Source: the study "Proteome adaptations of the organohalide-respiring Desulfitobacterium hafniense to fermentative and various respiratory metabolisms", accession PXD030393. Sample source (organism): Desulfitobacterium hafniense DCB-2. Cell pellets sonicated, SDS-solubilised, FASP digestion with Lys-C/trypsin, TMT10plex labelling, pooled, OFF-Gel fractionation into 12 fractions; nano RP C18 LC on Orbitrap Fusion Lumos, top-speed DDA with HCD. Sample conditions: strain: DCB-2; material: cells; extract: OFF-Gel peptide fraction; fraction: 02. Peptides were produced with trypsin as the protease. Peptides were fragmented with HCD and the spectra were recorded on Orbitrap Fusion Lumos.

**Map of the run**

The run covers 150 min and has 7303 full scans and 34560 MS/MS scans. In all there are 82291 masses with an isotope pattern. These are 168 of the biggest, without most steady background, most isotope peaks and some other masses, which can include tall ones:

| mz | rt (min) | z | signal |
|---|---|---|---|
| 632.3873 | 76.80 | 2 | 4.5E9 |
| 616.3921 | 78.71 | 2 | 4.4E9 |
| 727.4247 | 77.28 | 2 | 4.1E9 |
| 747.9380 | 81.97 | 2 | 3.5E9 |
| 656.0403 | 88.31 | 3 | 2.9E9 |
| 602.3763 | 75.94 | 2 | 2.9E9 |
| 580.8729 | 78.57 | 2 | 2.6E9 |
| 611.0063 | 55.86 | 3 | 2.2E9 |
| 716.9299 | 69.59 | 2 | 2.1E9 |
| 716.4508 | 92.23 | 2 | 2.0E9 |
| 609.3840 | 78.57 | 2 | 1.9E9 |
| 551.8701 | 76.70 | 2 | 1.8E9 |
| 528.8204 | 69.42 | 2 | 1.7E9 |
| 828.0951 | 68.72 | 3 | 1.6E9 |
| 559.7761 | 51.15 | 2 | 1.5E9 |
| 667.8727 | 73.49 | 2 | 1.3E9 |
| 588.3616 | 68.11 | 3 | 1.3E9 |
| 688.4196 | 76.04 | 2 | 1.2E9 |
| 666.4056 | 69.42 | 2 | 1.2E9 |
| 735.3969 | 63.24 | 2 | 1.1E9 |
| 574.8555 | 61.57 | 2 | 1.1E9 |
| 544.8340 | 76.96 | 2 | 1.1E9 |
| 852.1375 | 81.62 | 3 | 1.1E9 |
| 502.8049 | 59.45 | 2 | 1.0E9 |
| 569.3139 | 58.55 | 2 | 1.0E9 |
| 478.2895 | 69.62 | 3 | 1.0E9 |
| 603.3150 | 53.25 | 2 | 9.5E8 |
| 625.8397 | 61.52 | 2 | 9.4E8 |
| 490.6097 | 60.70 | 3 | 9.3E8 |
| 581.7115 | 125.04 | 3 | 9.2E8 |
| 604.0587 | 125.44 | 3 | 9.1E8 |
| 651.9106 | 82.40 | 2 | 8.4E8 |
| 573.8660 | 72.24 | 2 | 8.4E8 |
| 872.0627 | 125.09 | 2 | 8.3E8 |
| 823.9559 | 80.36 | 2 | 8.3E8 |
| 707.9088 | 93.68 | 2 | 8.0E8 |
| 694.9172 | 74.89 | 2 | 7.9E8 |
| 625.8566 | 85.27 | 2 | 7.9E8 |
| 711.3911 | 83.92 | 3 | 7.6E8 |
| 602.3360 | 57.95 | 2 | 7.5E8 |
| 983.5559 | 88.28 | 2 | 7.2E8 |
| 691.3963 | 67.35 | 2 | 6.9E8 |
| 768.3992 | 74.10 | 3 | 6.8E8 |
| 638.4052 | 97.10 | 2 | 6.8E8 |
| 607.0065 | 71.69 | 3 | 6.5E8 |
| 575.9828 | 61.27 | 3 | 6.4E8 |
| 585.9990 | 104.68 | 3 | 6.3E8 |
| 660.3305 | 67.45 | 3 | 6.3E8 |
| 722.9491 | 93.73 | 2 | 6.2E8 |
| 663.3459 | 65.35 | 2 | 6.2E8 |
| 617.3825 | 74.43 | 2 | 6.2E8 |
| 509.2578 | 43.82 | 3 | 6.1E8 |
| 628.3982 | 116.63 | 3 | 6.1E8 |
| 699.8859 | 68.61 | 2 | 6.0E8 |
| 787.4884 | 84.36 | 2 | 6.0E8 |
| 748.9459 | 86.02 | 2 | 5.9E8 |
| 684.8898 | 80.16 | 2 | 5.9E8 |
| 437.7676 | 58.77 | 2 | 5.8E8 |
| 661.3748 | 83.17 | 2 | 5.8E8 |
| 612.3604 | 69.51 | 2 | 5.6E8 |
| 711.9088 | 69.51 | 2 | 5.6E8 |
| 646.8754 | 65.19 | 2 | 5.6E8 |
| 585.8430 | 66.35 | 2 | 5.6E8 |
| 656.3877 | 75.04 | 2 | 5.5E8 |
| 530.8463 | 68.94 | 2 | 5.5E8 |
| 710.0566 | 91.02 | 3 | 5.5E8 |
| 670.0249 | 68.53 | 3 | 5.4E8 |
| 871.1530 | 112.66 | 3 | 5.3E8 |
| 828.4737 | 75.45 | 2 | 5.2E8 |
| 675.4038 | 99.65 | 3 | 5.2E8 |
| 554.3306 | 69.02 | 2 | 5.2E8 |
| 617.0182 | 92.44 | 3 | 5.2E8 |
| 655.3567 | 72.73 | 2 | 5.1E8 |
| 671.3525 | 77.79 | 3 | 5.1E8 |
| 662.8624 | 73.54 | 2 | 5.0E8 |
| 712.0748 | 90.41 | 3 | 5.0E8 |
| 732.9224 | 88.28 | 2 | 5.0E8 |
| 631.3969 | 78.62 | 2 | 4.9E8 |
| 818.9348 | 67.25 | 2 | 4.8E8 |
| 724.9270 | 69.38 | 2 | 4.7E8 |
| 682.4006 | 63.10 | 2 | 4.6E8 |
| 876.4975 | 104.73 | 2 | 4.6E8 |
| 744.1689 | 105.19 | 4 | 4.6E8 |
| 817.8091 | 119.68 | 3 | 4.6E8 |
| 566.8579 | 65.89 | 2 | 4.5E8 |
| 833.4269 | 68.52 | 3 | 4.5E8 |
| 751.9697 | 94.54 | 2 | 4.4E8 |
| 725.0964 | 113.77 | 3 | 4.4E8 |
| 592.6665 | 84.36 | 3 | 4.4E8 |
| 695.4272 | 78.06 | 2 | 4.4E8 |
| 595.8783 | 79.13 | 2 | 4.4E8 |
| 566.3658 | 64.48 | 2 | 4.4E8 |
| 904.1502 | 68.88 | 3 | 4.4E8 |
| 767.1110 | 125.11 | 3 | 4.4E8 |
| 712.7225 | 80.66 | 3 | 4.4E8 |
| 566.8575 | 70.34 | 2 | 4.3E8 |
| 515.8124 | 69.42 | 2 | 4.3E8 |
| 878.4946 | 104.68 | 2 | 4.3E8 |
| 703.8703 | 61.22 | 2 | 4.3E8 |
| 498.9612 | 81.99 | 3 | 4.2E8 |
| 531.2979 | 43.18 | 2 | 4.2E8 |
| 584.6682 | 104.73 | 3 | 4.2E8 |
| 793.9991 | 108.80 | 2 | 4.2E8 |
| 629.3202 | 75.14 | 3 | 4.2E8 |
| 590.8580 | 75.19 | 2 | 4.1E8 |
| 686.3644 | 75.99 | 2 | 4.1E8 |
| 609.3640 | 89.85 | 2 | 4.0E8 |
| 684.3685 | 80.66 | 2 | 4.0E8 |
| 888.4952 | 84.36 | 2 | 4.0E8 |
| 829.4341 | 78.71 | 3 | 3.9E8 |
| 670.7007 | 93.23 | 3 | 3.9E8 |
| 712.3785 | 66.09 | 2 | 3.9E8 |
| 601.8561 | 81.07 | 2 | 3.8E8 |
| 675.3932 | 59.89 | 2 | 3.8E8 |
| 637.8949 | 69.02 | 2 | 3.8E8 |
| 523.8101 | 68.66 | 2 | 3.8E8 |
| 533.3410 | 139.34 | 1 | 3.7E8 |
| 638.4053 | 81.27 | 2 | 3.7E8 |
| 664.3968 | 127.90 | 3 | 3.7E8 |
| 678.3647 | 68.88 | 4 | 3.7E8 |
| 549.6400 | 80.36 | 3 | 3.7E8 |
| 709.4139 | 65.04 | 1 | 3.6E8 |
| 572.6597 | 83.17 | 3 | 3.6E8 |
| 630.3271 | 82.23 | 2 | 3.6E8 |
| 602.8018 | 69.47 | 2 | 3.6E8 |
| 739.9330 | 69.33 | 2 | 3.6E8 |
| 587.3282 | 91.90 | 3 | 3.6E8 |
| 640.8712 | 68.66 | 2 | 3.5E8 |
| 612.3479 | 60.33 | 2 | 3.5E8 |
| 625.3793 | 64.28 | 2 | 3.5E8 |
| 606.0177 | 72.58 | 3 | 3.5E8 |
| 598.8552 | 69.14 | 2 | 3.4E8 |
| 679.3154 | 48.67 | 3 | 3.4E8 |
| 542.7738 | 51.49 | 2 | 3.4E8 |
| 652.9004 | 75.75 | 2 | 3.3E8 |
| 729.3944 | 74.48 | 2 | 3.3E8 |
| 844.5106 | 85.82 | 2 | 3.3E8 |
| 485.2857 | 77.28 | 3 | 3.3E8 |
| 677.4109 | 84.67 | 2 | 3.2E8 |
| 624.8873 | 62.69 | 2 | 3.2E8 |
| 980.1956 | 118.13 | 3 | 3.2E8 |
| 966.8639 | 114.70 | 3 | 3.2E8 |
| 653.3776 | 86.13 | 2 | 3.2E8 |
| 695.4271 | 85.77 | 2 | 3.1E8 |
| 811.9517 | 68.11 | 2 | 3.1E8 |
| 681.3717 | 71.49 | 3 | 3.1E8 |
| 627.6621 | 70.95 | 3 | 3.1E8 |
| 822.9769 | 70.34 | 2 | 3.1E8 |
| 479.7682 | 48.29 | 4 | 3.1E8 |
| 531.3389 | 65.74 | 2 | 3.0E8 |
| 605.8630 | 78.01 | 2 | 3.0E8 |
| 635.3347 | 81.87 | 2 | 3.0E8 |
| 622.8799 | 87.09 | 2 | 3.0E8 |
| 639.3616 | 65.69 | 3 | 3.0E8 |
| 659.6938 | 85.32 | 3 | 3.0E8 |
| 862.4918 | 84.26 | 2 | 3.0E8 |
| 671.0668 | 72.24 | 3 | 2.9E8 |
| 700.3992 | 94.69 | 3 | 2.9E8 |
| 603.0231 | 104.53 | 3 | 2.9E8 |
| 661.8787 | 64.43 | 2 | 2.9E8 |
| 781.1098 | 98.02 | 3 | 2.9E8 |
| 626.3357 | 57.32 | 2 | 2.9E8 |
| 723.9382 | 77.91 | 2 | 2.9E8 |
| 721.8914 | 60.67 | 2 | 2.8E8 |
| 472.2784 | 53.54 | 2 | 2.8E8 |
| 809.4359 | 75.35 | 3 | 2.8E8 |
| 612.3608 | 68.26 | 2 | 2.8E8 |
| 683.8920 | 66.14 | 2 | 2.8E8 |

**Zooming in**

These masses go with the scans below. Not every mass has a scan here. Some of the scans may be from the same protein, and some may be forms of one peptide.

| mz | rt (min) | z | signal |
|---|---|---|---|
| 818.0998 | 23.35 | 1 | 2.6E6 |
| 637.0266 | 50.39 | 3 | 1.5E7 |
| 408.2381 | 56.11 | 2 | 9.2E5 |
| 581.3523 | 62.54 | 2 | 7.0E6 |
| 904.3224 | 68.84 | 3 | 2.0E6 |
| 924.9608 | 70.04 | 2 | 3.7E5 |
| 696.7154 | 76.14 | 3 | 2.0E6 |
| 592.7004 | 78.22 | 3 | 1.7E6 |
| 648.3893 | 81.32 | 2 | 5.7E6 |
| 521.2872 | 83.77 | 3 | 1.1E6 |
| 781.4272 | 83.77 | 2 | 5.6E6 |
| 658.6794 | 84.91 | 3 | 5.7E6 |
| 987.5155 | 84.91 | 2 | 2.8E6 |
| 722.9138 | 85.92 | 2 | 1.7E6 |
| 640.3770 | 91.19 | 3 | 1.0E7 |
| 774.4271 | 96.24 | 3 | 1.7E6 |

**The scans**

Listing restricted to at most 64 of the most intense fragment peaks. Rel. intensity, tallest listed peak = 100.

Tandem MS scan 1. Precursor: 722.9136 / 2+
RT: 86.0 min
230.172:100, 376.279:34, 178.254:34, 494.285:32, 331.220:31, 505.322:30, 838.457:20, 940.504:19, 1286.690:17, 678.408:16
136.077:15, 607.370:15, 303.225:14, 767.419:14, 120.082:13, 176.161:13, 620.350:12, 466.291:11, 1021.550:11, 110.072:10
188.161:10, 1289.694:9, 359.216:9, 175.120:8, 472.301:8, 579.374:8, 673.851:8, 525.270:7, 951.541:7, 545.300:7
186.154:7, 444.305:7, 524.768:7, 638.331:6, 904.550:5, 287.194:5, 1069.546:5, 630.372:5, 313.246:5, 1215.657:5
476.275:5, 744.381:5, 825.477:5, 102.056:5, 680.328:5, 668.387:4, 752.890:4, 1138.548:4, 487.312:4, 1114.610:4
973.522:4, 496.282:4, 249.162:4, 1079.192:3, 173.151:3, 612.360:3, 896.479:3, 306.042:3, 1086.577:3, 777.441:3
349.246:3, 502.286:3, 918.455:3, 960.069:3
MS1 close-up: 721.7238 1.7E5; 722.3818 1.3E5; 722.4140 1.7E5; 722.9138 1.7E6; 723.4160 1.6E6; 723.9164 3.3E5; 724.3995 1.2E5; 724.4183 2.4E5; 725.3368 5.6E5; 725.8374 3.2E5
Fragment matches:
- E immonium, 102.056
- F immonium, 120.082
- Y immonium, 136.077
- intact tag, 230.172
- a1, 331.220
- b1, 359.216
- y1, 376.279
- a2, 444.305
- b2, 472.301
- y2-H2O, 487.312
- y2, 505.322
- b4-H2O, 612.360
- b4, 630.372
- y3, 668.387
- b5, 777.441
- b6, 940.504
- y6, 973.522
- b7, 1069.546
Candidates, best first: {"[+229.1629]-EIASFYEK[+229.1629]": "99%"}
Protein: L-carnitine dehydratase/bile acid-inducible protein F (Dhaf_4597, B8FXJ7)

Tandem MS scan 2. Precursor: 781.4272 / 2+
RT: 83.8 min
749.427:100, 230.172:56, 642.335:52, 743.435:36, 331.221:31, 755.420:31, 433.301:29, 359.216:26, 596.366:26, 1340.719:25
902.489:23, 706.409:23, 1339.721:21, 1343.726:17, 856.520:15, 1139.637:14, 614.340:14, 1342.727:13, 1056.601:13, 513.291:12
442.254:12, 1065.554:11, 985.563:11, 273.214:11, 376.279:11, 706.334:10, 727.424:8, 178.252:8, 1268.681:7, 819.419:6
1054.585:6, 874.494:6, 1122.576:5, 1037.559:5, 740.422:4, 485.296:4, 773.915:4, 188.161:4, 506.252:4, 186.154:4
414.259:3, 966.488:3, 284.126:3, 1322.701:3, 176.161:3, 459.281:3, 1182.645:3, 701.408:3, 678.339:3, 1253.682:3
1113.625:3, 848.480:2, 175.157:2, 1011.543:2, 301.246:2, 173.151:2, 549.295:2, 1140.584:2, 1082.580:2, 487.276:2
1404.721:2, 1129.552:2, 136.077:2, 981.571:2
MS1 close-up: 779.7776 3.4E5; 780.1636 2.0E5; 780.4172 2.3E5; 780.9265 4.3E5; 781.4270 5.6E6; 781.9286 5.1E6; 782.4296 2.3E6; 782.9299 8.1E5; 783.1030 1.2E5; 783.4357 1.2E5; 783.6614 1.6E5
Fragment matches:
- Y immonium, 136.077
- intact tag, 230.172
- a1, 331.221
- b1, 359.216
- y1, 376.279
- y2, 433.301
- b2-CH4SO, 442.254
- b2, 506.252
- b3-CH4SO, 513.291
- a3, 549.295
- y3, 596.366
- b4-CH4SO, 642.335
- a4, 678.339
- b4, 706.334
- y4, 743.435
- parent-CH4SO++, 749.427
- b5-CH4SO, 755.420
- b5, 819.419
- y5, 856.520
- b6-CH4SO, 902.489
- b6, 966.488
- y6, 985.563
- y7, 1056.601
- b7-CH4SO, 1065.554
- b8-CH4SO, 1122.576
- b7, 1129.552
- y8-CH4SO, 1139.637
Candidates, best first: {"[+229.1629]-EM[+15.9949]AEIFYGK[+229.1629]": "99%"}
Protein: S-adenosylmethionine decarboxylase proenzyme (speD, B8G177)

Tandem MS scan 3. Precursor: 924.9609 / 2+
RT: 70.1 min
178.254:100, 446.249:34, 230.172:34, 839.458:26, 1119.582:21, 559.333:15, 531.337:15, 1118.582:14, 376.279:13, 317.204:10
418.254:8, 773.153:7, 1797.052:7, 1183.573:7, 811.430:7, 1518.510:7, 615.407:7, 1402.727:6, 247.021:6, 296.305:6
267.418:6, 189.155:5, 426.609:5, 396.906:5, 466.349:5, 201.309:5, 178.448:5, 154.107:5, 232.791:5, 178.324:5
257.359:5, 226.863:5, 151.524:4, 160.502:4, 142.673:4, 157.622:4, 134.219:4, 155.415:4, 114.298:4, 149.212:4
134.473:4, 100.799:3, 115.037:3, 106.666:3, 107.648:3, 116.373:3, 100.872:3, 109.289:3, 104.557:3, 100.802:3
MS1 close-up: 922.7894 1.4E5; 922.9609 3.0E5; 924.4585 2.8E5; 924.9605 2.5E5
Fragment matches: nothing assigned
Candidates, best first: unknown

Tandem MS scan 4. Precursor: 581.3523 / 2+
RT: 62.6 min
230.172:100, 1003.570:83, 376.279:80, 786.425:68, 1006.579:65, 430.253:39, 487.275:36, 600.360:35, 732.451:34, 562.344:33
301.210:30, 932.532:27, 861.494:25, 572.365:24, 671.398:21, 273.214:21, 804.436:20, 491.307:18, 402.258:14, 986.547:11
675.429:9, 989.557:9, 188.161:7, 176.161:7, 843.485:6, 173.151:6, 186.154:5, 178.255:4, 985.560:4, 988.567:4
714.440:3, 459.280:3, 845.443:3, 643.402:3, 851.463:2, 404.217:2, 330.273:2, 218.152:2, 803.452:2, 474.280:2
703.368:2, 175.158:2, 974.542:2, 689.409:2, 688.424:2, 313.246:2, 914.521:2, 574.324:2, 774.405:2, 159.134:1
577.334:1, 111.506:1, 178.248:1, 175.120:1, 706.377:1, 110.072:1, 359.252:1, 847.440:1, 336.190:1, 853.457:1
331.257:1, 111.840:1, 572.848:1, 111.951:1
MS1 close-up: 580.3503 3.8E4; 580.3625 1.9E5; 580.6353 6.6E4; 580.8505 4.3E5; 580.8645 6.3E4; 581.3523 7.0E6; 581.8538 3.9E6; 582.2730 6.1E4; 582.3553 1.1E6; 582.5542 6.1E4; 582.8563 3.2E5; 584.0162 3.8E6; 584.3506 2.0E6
Fragment matches:
- intact tag, 230.172
- a1, 273.214
- b1, 301.210
- y1-NH3, 359.252
- y1, 376.279
- a2, 402.258
- b2, 430.253
- a3, 459.280
- y2-NH3, 474.280
- b3, 487.275
- y2, 491.307
- y3, 562.344
- a4, 572.365
- b4, 600.360
- a5, 643.402
- b5, 671.398
- y4, 675.429
- y5-H2O, 714.440
- y5, 732.451
- b6, 786.425
- y6-H2O, 843.485
- y6, 861.494
Candidates, best first: {"[+229.1629]-AEGIADK[+229.1629]": "99%"}
Protein: Protein O-D-mannosyltransferase (Dhaf_4667, B8FXR3)

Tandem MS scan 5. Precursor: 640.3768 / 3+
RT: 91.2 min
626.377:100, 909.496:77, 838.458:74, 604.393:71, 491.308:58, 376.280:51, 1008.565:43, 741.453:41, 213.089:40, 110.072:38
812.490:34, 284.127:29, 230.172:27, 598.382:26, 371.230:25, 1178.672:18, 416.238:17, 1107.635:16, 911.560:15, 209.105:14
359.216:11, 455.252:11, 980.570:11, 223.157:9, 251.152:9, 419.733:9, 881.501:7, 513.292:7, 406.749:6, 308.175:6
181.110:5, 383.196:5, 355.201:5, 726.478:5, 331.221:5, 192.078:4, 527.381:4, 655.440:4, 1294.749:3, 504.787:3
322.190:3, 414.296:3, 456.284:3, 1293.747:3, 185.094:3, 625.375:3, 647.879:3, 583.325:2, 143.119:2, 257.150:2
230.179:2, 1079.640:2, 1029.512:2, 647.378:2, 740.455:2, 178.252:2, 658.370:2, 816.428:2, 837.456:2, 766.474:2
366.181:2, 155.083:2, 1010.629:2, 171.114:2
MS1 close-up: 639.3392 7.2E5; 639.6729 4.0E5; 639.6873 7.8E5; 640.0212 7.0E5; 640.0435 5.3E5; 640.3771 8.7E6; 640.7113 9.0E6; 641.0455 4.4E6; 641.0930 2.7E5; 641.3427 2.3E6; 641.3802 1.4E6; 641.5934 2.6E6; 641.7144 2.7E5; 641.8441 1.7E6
Fragment matches:
- H immonium, 110.072
- AV-CO internal, 143.119
- GP internal, 155.083
- AV internal, 171.114
- AH-CO internal, 181.110
- PD-CO internal, 185.094
- AH internal, 209.105
- PD internal, 213.089
- HL-CO internal, 223.157
- intact tag, 230.172
- HL internal, 251.152
- PDA internal, 284.127
- VAH internal, 308.175
- AHL internal, 322.190
- a1, 331.221
- b1, 359.216
- HLD internal, 366.181
- y4++, 371.230
- y1, 376.280
- PDAV internal, 383.196
- y5++, 406.749
- b2, 416.238
- y6++, 456.284
- y2, 491.308
- b3, 513.292
- a4, 598.382
- y3, 604.393
- b4, 626.377
- y10++, 647.378
- y10++ isotope, 647.879
- b11++, 658.370
- y4, 741.453
- y5, 812.490
- b6, 838.458
- a7, 881.501
- b7, 909.496
- y6, 911.560
- a8, 980.570
- b8, 1008.565
- y7, 1010.629
- a9, 1079.640
- b9, 1107.635
- b10, 1178.672
- y10, 1293.747
- y10 isotope, 1294.749
Candidates, best first: {"[+229.1629]-EGPLPDAVVAHLDK[+229.1629]": "99%"}
Protein: S-adenosylmethionine decarboxylase proenzyme (speD, B8G177)
Probably co-isolated: [+229.1629]-IALQAVM[+15.9949]ETSLENPR, charge 3, m/z 639.69; its peaks: b2 414.296, b3 527.381, b4 655.440, b5 726.478, y7 816.428

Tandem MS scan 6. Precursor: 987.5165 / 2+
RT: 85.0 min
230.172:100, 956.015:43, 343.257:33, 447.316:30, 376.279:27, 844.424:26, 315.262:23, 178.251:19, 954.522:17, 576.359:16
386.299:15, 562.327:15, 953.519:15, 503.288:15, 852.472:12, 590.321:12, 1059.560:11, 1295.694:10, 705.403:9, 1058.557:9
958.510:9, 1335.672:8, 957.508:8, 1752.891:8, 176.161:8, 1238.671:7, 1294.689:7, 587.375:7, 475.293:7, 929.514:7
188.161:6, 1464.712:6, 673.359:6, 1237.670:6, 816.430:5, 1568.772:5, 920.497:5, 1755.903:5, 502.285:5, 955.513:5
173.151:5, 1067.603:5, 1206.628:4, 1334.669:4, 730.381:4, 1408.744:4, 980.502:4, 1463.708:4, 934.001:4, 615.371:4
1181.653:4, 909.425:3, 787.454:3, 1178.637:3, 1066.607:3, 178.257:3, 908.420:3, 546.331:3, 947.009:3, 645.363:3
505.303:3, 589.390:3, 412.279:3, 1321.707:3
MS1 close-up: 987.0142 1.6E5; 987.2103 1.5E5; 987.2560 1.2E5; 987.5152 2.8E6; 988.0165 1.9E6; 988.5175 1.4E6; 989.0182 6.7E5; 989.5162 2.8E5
Fragment matches:
- intact tag, 230.172
- a1, 315.262
- b1, 343.257
- y1, 376.279
- y2, 447.316
- a2, 475.293
- b2, 503.288
- a3, 562.327
- y3, 576.359
- b3, 590.321
- b4-CH4SO, 673.359
- y4, 705.403
- b5-CH4SO, 730.381
- b6-CH4SO, 844.424
- y5, 852.472
- b6, 908.420
- b6 isotope, 909.425
- y6, 953.519
- y6 isotope, 954.522
- parent-CH4SO++, 955.513
- b7-CH4SO, 957.508
- b7-CH4SO isotope, 958.510
- b8-CH4SO, 1058.557
- b8-CH4SO isotope, 1059.560
- y7, 1066.607
- y9, 1237.670
- y9 isotope, 1238.671
- b10-CH4SO, 1334.669
- b11-CH4SO, 1463.708
- b11-CH4SO isotope, 1464.712
Candidates, best first: {"[+229.1629]-LC[+57.0215]SM[+15.9949]GNITFEEAK[+229.1629]": "99%"}
Protein: Ubiquitin-associated-domain-containing protein (Dhaf_2232, B8FSQ4)

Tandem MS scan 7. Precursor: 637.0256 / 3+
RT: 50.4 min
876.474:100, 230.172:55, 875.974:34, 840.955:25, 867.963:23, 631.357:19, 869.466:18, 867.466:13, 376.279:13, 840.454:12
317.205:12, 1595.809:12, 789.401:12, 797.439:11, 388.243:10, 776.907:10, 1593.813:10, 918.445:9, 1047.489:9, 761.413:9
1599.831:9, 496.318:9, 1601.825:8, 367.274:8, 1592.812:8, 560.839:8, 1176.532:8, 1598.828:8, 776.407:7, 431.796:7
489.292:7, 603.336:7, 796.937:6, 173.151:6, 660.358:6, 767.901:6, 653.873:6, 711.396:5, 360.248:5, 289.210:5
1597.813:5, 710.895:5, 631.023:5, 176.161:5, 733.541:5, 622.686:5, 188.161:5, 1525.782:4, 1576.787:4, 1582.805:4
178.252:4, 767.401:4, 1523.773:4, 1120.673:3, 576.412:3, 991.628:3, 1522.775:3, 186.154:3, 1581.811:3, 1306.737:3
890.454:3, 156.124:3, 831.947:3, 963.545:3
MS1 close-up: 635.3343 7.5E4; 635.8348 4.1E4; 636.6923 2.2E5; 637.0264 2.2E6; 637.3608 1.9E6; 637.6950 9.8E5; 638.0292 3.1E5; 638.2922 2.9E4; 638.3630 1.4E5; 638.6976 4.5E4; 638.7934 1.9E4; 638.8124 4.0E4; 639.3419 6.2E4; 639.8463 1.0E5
Fragment matches:
- intact tag, 230.172
- a1, 289.210
- b1, 317.205
- a2, 360.248
- y2++, 367.274
- y1, 376.279
- b2, 388.243
- y3++, 431.796
- b3, 489.292
- y4++, 496.318
- y5++, 560.839
- b4, 603.336
- parent-H2O+++, 631.023
- parent-NH3+++, 631.357
- y7++, 653.873
- b5, 660.358
- y8++, 710.895
- y8++ isotope, 711.396
- y2, 733.541
- y9++, 761.413
- b10++, 767.401
- b10++ isotope, 767.901
- b6, 789.401
- y10++, 796.937
- y10++ isotope, 797.439
- a7, 890.454
- b7, 918.445
- y4, 991.628
- b8, 1047.489
- y5, 1120.673
- b9, 1176.532
- y7, 1306.737
Candidates, best first: {"[+229.1629]-SATNGEEEEK[+229.1629]K[+229.1629]": "99%"}
Protein: Sec-independent protein translocase protein TatA (tatA, B8G2L3)

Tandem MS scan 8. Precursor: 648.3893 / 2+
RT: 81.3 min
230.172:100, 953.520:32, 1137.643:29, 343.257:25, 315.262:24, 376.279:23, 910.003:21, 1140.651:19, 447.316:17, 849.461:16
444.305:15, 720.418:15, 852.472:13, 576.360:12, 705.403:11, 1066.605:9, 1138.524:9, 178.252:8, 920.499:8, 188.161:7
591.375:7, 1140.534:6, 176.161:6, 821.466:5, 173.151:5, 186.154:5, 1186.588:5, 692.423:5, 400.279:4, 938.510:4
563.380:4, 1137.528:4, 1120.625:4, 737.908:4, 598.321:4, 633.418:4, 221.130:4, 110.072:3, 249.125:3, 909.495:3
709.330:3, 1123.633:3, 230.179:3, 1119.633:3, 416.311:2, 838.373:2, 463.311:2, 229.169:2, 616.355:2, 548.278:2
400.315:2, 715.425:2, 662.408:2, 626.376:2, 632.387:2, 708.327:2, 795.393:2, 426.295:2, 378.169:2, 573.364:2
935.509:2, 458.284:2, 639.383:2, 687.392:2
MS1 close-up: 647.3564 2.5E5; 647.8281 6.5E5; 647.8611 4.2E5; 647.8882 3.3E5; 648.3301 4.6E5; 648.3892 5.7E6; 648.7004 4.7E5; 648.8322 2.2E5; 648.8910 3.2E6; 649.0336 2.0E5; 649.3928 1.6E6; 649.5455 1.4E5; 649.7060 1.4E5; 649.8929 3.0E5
Compared with scan 6, the neutral mass is about 678.25 Da lighter. The peaks in common include that scan's b1, y1, y2, y3, y4, y5 and y6.
Fragment matches:
- TF-CO internal, 221.130
- intact tag, 230.172
- TF internal, 249.125
- a1, 315.262
- b1, 343.257
- y1, 376.279
- TFE internal, 378.169
- a2, 416.311
- b2-H2O, 426.295
- b2, 444.305
- y2, 447.316
- a3, 563.380
- b3-H2O, 573.364
- y3, 576.360
- b3, 591.375
- parent-H2O++, 639.383
- y4-H2O, 687.392
- a4, 692.423
- y4, 705.403
- b4, 720.418
- a5, 821.466
- b5, 849.461
- y5, 852.472
- b6, 920.499
- y6-H2O, 935.509
- y6, 953.520
Candidates, best first: {"[+229.1629]-ITFEEAK[+229.1629]": "99%"}
Protein: Ubiquitin-associated-domain-containing protein (Dhaf_2232, B8FSQ4)

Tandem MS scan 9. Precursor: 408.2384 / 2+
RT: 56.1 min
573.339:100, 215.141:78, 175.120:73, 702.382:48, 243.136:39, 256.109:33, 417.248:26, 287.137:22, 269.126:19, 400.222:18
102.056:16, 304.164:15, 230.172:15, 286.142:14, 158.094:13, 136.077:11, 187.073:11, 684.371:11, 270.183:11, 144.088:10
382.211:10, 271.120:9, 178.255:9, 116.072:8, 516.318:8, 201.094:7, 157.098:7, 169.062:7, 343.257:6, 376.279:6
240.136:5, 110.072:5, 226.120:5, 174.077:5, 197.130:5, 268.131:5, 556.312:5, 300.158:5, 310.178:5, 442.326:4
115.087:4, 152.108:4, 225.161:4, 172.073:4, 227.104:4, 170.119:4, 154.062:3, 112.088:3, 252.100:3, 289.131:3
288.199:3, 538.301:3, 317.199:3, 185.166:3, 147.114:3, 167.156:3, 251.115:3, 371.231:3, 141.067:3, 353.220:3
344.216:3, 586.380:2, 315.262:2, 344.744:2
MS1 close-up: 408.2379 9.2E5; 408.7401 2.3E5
Fragment matches:
- E immonium, 102.056
- R-NH3 immonium, 112.088
- GV internal, 157.098
- y1-NH3, 158.094
- EG-H2O internal, 169.062
- y1, 175.120
- EG internal, 187.073
- a2, 215.141
- b2, 243.136
- EGV-H2O internal, 268.131
- GVL internal, 270.183
- EGV internal, 286.142
- y2-NH3, 287.137
- b3, 300.158
- y2, 304.164
- y3-NH3, 400.222
- y3, 417.248
- y4, 516.318
- y5-NH3, 556.312
- y5, 573.339
- y6-H2O, 684.371
- y6, 702.382
Candidates, best first: {"LEGVLER": "99%"}
Protein: Protein O-D-mannosyltransferase (Dhaf_4667, B8FXR3)

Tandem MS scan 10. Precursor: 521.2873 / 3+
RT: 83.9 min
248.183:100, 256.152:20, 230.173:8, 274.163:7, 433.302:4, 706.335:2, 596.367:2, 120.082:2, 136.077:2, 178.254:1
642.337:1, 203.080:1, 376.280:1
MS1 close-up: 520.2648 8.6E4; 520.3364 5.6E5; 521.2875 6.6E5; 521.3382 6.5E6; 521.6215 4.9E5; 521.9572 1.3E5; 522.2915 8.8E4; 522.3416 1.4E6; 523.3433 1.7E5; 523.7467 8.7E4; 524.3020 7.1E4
The same neutral mass as scan 2, at another charge and at about the same time. Shared peaks include that scan's b4, y1, y2 and y3.
Fragment matches:
- F immonium, 120.082
- Y immonium, 136.077
- intact tag, 230.173
- y1, 376.280
- y2, 433.302
- y3, 596.367
- b4, 706.335
Candidates, best first: {"[+229.1629]-EM[+15.9949]AEIFYGK[+229.1629]": "90%"}
Protein: S-adenosylmethionine decarboxylase proenzyme (speD, B8G177)

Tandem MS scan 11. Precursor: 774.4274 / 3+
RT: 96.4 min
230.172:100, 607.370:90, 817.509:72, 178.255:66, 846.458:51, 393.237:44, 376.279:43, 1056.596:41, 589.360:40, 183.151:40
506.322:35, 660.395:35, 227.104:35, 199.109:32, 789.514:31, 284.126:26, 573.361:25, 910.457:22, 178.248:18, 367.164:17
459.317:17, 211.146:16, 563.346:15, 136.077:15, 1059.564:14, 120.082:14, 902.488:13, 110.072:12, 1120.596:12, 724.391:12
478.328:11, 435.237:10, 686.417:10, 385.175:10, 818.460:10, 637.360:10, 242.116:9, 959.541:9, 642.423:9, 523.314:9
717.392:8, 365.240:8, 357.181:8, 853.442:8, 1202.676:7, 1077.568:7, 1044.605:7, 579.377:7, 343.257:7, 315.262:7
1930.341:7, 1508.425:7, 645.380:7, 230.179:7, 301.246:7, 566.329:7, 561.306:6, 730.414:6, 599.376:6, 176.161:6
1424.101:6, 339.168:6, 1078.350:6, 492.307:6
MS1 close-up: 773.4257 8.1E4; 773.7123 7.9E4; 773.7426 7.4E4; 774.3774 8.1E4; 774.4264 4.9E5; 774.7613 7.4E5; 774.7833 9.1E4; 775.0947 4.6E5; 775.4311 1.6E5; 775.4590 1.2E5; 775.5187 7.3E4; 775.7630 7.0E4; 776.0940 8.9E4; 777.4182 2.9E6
Fragment matches:
- Y immonium, 136.077
- intact tag, 230.172
- PEG internal, 284.126
- a1, 365.240
- y1, 376.279
- PEGT internal, 385.175
- b1, 393.237
- y2-CH4SO, 459.317
- a2, 478.328
- b2, 506.322
- y2, 523.314
- y3-CH4SO, 573.361
- a3, 579.377
- b3-H2O, 589.360
- b3, 607.370
- y3, 637.360
- y4-CH4SO, 660.395
- b4-H2O, 686.417
- y4, 724.391
- a5, 789.514
- b5, 817.509
- y6-CH4SO, 846.458
- y5, 853.442
- y6, 910.457
- y7-CH4SO, 959.541
- y8-CH4SO, 1056.596
- y8, 1120.596
Candidates, best first: {"[+229.1629]-YLTPIPEGTPLGESNM[+15.9949]K[+229.1629]": "99%"}
Protein: Prokaryotic membrane lipoprotein lipid attachment site profile (Dhaf_4456, B8FVQ8)

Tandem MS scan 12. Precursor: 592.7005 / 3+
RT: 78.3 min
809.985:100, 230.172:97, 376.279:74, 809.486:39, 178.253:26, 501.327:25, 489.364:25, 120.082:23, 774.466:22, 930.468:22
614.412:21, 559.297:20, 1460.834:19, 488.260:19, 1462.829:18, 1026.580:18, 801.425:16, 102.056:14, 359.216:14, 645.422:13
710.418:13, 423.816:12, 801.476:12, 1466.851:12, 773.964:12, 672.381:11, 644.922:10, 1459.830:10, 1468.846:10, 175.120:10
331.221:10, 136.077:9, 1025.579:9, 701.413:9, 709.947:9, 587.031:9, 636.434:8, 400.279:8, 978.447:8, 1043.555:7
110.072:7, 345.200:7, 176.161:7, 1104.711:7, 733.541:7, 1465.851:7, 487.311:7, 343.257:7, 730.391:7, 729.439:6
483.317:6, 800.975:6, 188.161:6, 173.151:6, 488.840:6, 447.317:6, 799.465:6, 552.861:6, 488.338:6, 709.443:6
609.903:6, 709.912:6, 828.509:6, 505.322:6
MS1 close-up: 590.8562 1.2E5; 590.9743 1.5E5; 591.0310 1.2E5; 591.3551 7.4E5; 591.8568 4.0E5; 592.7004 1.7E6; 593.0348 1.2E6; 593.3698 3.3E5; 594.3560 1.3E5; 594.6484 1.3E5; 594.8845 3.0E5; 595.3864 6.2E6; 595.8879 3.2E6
Fragment matches:
- E immonium, 102.056
- intact tag, 230.172
- a1, 331.221
- b1, 359.216
- y1, 376.279
- y3++, 423.816
- b2, 488.260
- y4++, 488.338
- y4++ isotope, 488.840
- y5++, 552.861
- b3, 559.297
- y7++, 644.922
- y7++ isotope, 645.422
- b4, 672.381
- y8++, 709.443
- y8++ isotope, 709.947
- EEIK[+229.1629] internal, 729.439
- y2, 733.541
- b5, 801.425
- b6, 930.468
- b7, 1043.555
- y5, 1104.711
Candidates, best first: {"[+229.1629]-EEALEEIK[+229.1629]K[+229.1629]": "99%"}
Protein: DUF1015 domain-containing protein (Dhaf_4577, B8FWT0)

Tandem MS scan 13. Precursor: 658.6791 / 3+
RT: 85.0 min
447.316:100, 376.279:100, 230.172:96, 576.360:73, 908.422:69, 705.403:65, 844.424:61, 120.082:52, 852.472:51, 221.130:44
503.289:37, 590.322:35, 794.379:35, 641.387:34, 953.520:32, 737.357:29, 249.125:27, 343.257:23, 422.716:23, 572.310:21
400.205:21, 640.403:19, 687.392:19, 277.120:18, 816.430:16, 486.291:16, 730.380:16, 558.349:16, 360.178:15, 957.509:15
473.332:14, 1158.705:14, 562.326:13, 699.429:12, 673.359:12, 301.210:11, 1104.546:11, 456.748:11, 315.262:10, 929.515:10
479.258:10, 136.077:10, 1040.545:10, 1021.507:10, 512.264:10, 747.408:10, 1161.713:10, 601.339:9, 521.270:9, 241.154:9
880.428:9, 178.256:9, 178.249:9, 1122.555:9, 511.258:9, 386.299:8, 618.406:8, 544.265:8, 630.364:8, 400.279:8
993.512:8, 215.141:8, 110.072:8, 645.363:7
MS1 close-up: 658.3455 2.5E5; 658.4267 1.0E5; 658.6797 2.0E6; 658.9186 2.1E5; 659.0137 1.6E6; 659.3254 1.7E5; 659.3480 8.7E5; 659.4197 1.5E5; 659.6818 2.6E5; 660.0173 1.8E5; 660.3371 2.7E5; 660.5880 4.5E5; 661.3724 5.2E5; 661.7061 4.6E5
The same neutral mass as scan 6, in a different charge state and at about the same time. The peaks in common include that scan's b3, b6, y1, y2, y3, y4, y5 and y6.
Fragment matches:
- F immonium, 120.082
- IT internal, 215.141
- TF-CO internal, 221.130
- intact tag, 230.172
- TF internal, 249.125
- FE internal, 277.120
- a1, 315.262
- b1, 343.257
- y1, 376.279
- y2, 447.316
- b2, 503.289
- y3-H2O, 558.349
- a3, 562.326
- b3-H2O, 572.310
- y3, 576.360
- b3, 590.322
- b4-CH4SO, 673.359
- y4-H2O, 687.392
- y4, 705.403
- b5-CH4SO, 730.380
- b4, 737.357
- b5, 794.379
- b6-CH4SO, 844.424
- y5, 852.472
- a6, 880.428
- b6, 908.422
- y6, 953.520
- b7-CH4SO, 957.509
- a7, 993.512
- b7, 1021.507
- b8-H2O, 1104.546
- b8, 1122.555
Candidates, best first: {"[+229.1629]-LC[+57.0215]SM[+15.9949]GNITFEEAK[+229.1629]": "99%"}
Protein: Ubiquitin-associated-domain-containing protein (Dhaf_2232, B8FSQ4)

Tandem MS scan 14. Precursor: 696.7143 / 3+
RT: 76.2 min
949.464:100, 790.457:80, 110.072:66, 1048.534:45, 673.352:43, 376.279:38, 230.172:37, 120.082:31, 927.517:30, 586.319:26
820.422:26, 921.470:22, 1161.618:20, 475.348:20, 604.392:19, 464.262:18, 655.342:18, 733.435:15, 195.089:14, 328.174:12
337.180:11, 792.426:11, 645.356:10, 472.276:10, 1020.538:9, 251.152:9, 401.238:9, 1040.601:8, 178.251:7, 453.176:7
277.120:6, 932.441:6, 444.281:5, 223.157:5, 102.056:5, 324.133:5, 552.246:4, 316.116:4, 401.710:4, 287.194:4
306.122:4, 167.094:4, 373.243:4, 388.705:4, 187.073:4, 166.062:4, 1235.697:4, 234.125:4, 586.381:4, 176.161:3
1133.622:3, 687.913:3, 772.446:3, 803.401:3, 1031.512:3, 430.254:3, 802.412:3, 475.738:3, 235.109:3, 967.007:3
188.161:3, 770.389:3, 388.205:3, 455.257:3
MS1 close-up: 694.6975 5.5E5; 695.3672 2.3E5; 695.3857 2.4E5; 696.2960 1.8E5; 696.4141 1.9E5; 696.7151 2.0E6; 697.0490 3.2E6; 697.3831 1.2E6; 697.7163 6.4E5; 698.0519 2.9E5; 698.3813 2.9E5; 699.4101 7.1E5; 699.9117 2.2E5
Fragment matches:
- E immonium, 102.056
- H immonium, 110.072
- F immonium, 120.082
- HG-CO internal, 167.094
- GE internal, 187.073
- HG internal, 195.089
- LH-CO internal, 223.157
- intact tag, 230.172
- SF internal, 235.109
- LH internal, 251.152
- FE internal, 277.120
- b1, 287.194
- HGE-H2O internal, 306.122
- GEE internal, 316.116
- HGE internal, 324.133
- a2, 373.243
- y1, 376.279
- b2, 401.238
- a3, 444.281
- HGEE internal, 453.176
- y6-H2O++, 455.257
- y6++, 464.262
- b3, 472.276
- y2, 475.348
- b4, 586.319
- y3-H2O, 586.381
- y3, 604.392
- a5, 645.356
- b5-H2O, 655.342
- b5, 673.352
- y4, 733.435
- y5-H2O, 772.446
- y5, 790.457
- a6, 792.426
- b6-H2O, 802.412
- b6-NH3, 803.401
- b6, 820.422
- a7, 921.470
- y6, 927.517
- b7-NH3, 932.441
- b7, 949.464
- a8, 1020.538
- b8-NH3, 1031.512
- y7, 1040.601
- b8, 1048.534
- a9, 1133.622
- b9, 1161.618
Candidates, best first: {"[+229.1629]-GNANSFEVLHGEEVK[+229.1629]": "99%"}
Protein: Ubiquitin-associated-domain-containing protein (Dhaf_2232, B8FSQ4)

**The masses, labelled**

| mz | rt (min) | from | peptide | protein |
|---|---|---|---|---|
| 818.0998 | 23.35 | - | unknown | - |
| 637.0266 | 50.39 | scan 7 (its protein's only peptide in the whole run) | [+229.1629]-SATNGEEEEK[+229.1629]K[+229.1629] | tatA (rests on one peptide) |
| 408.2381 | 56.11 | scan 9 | LEGVLER | Protein O-D-mannosyltransferase (B8FXR3) |
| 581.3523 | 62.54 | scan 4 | [+229.1629]-AEGIADK[+229.1629] | Protein O-D-mannosyltransferase (B8FXR3) |
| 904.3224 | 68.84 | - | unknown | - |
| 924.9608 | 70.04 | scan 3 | unknown | - |
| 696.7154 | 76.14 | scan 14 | [+229.1629]-GNANSFEVLHGEEVK[+229.1629] | Ubiquitin-associated-domain-containing protein (B8FSQ4) |
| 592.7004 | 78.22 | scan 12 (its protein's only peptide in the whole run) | [+229.1629]-EEALEEIK[+229.1629]K[+229.1629] | DUF1015 domain-containing protein (B8FWT0) (rests on one peptide) |
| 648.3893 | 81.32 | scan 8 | [+229.1629]-ITFEEAK[+229.1629] | Ubiquitin-associated-domain-containing protein (B8FSQ4) |
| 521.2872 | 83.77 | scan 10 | [+229.1629]-EM[+15.9949]AEIFYGK[+229.1629] | speD |
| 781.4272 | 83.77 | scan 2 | [+229.1629]-EM[+15.9949]AEIFYGK[+229.1629] | speD |
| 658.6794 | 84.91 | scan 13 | [+229.1629]-LC[+57.0215]SM[+15.9949]GNITFEEAK[+229.1629] | Ubiquitin-associated-domain-containing protein (B8FSQ4) |
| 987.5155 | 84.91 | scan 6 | [+229.1629]-LC[+57.0215]SM[+15.9949]GNITFEEAK[+229.1629] | Ubiquitin-associated-domain-containing protein (B8FSQ4) |
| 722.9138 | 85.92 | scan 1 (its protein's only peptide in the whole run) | [+229.1629]-EIASFYEK[+229.1629] | L-carnitine dehydratase/bile acid-inducible protein F (B8FXJ7) (rests on one peptide) |
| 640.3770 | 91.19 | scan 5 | [+229.1629]-EGPLPDAVVAHLDK[+229.1629] | speD |
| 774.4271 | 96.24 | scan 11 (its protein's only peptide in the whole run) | [+229.1629]-YLTPIPEGTPLGESNM[+15.9949]K[+229.1629] | Prokaryotic membrane lipoprotein lipid attachment site profile (B8FVQ8) (rests on one peptide) |

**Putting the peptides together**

- Scans 2, 5 and 10: 2 peptides of S-adenosylmethionine decarboxylase proenzyme (speD, B8G177). These scans cover residues 110-123 and 263-271 of its 276 residues.
- Scans 4 and 9: 2 peptides of Protein O-D-mannosyltransferase (Dhaf_4667, B8FXR3). These scans cover residues 68-74 and 86-92 of its 113 residues.
- Scans 6, 8, 13 and 14: 3 peptides of Ubiquitin-associated-domain-containing protein (Dhaf_2232, B8FSQ4). These scans cover residues 11-23 and 104-118 of its 183 residues.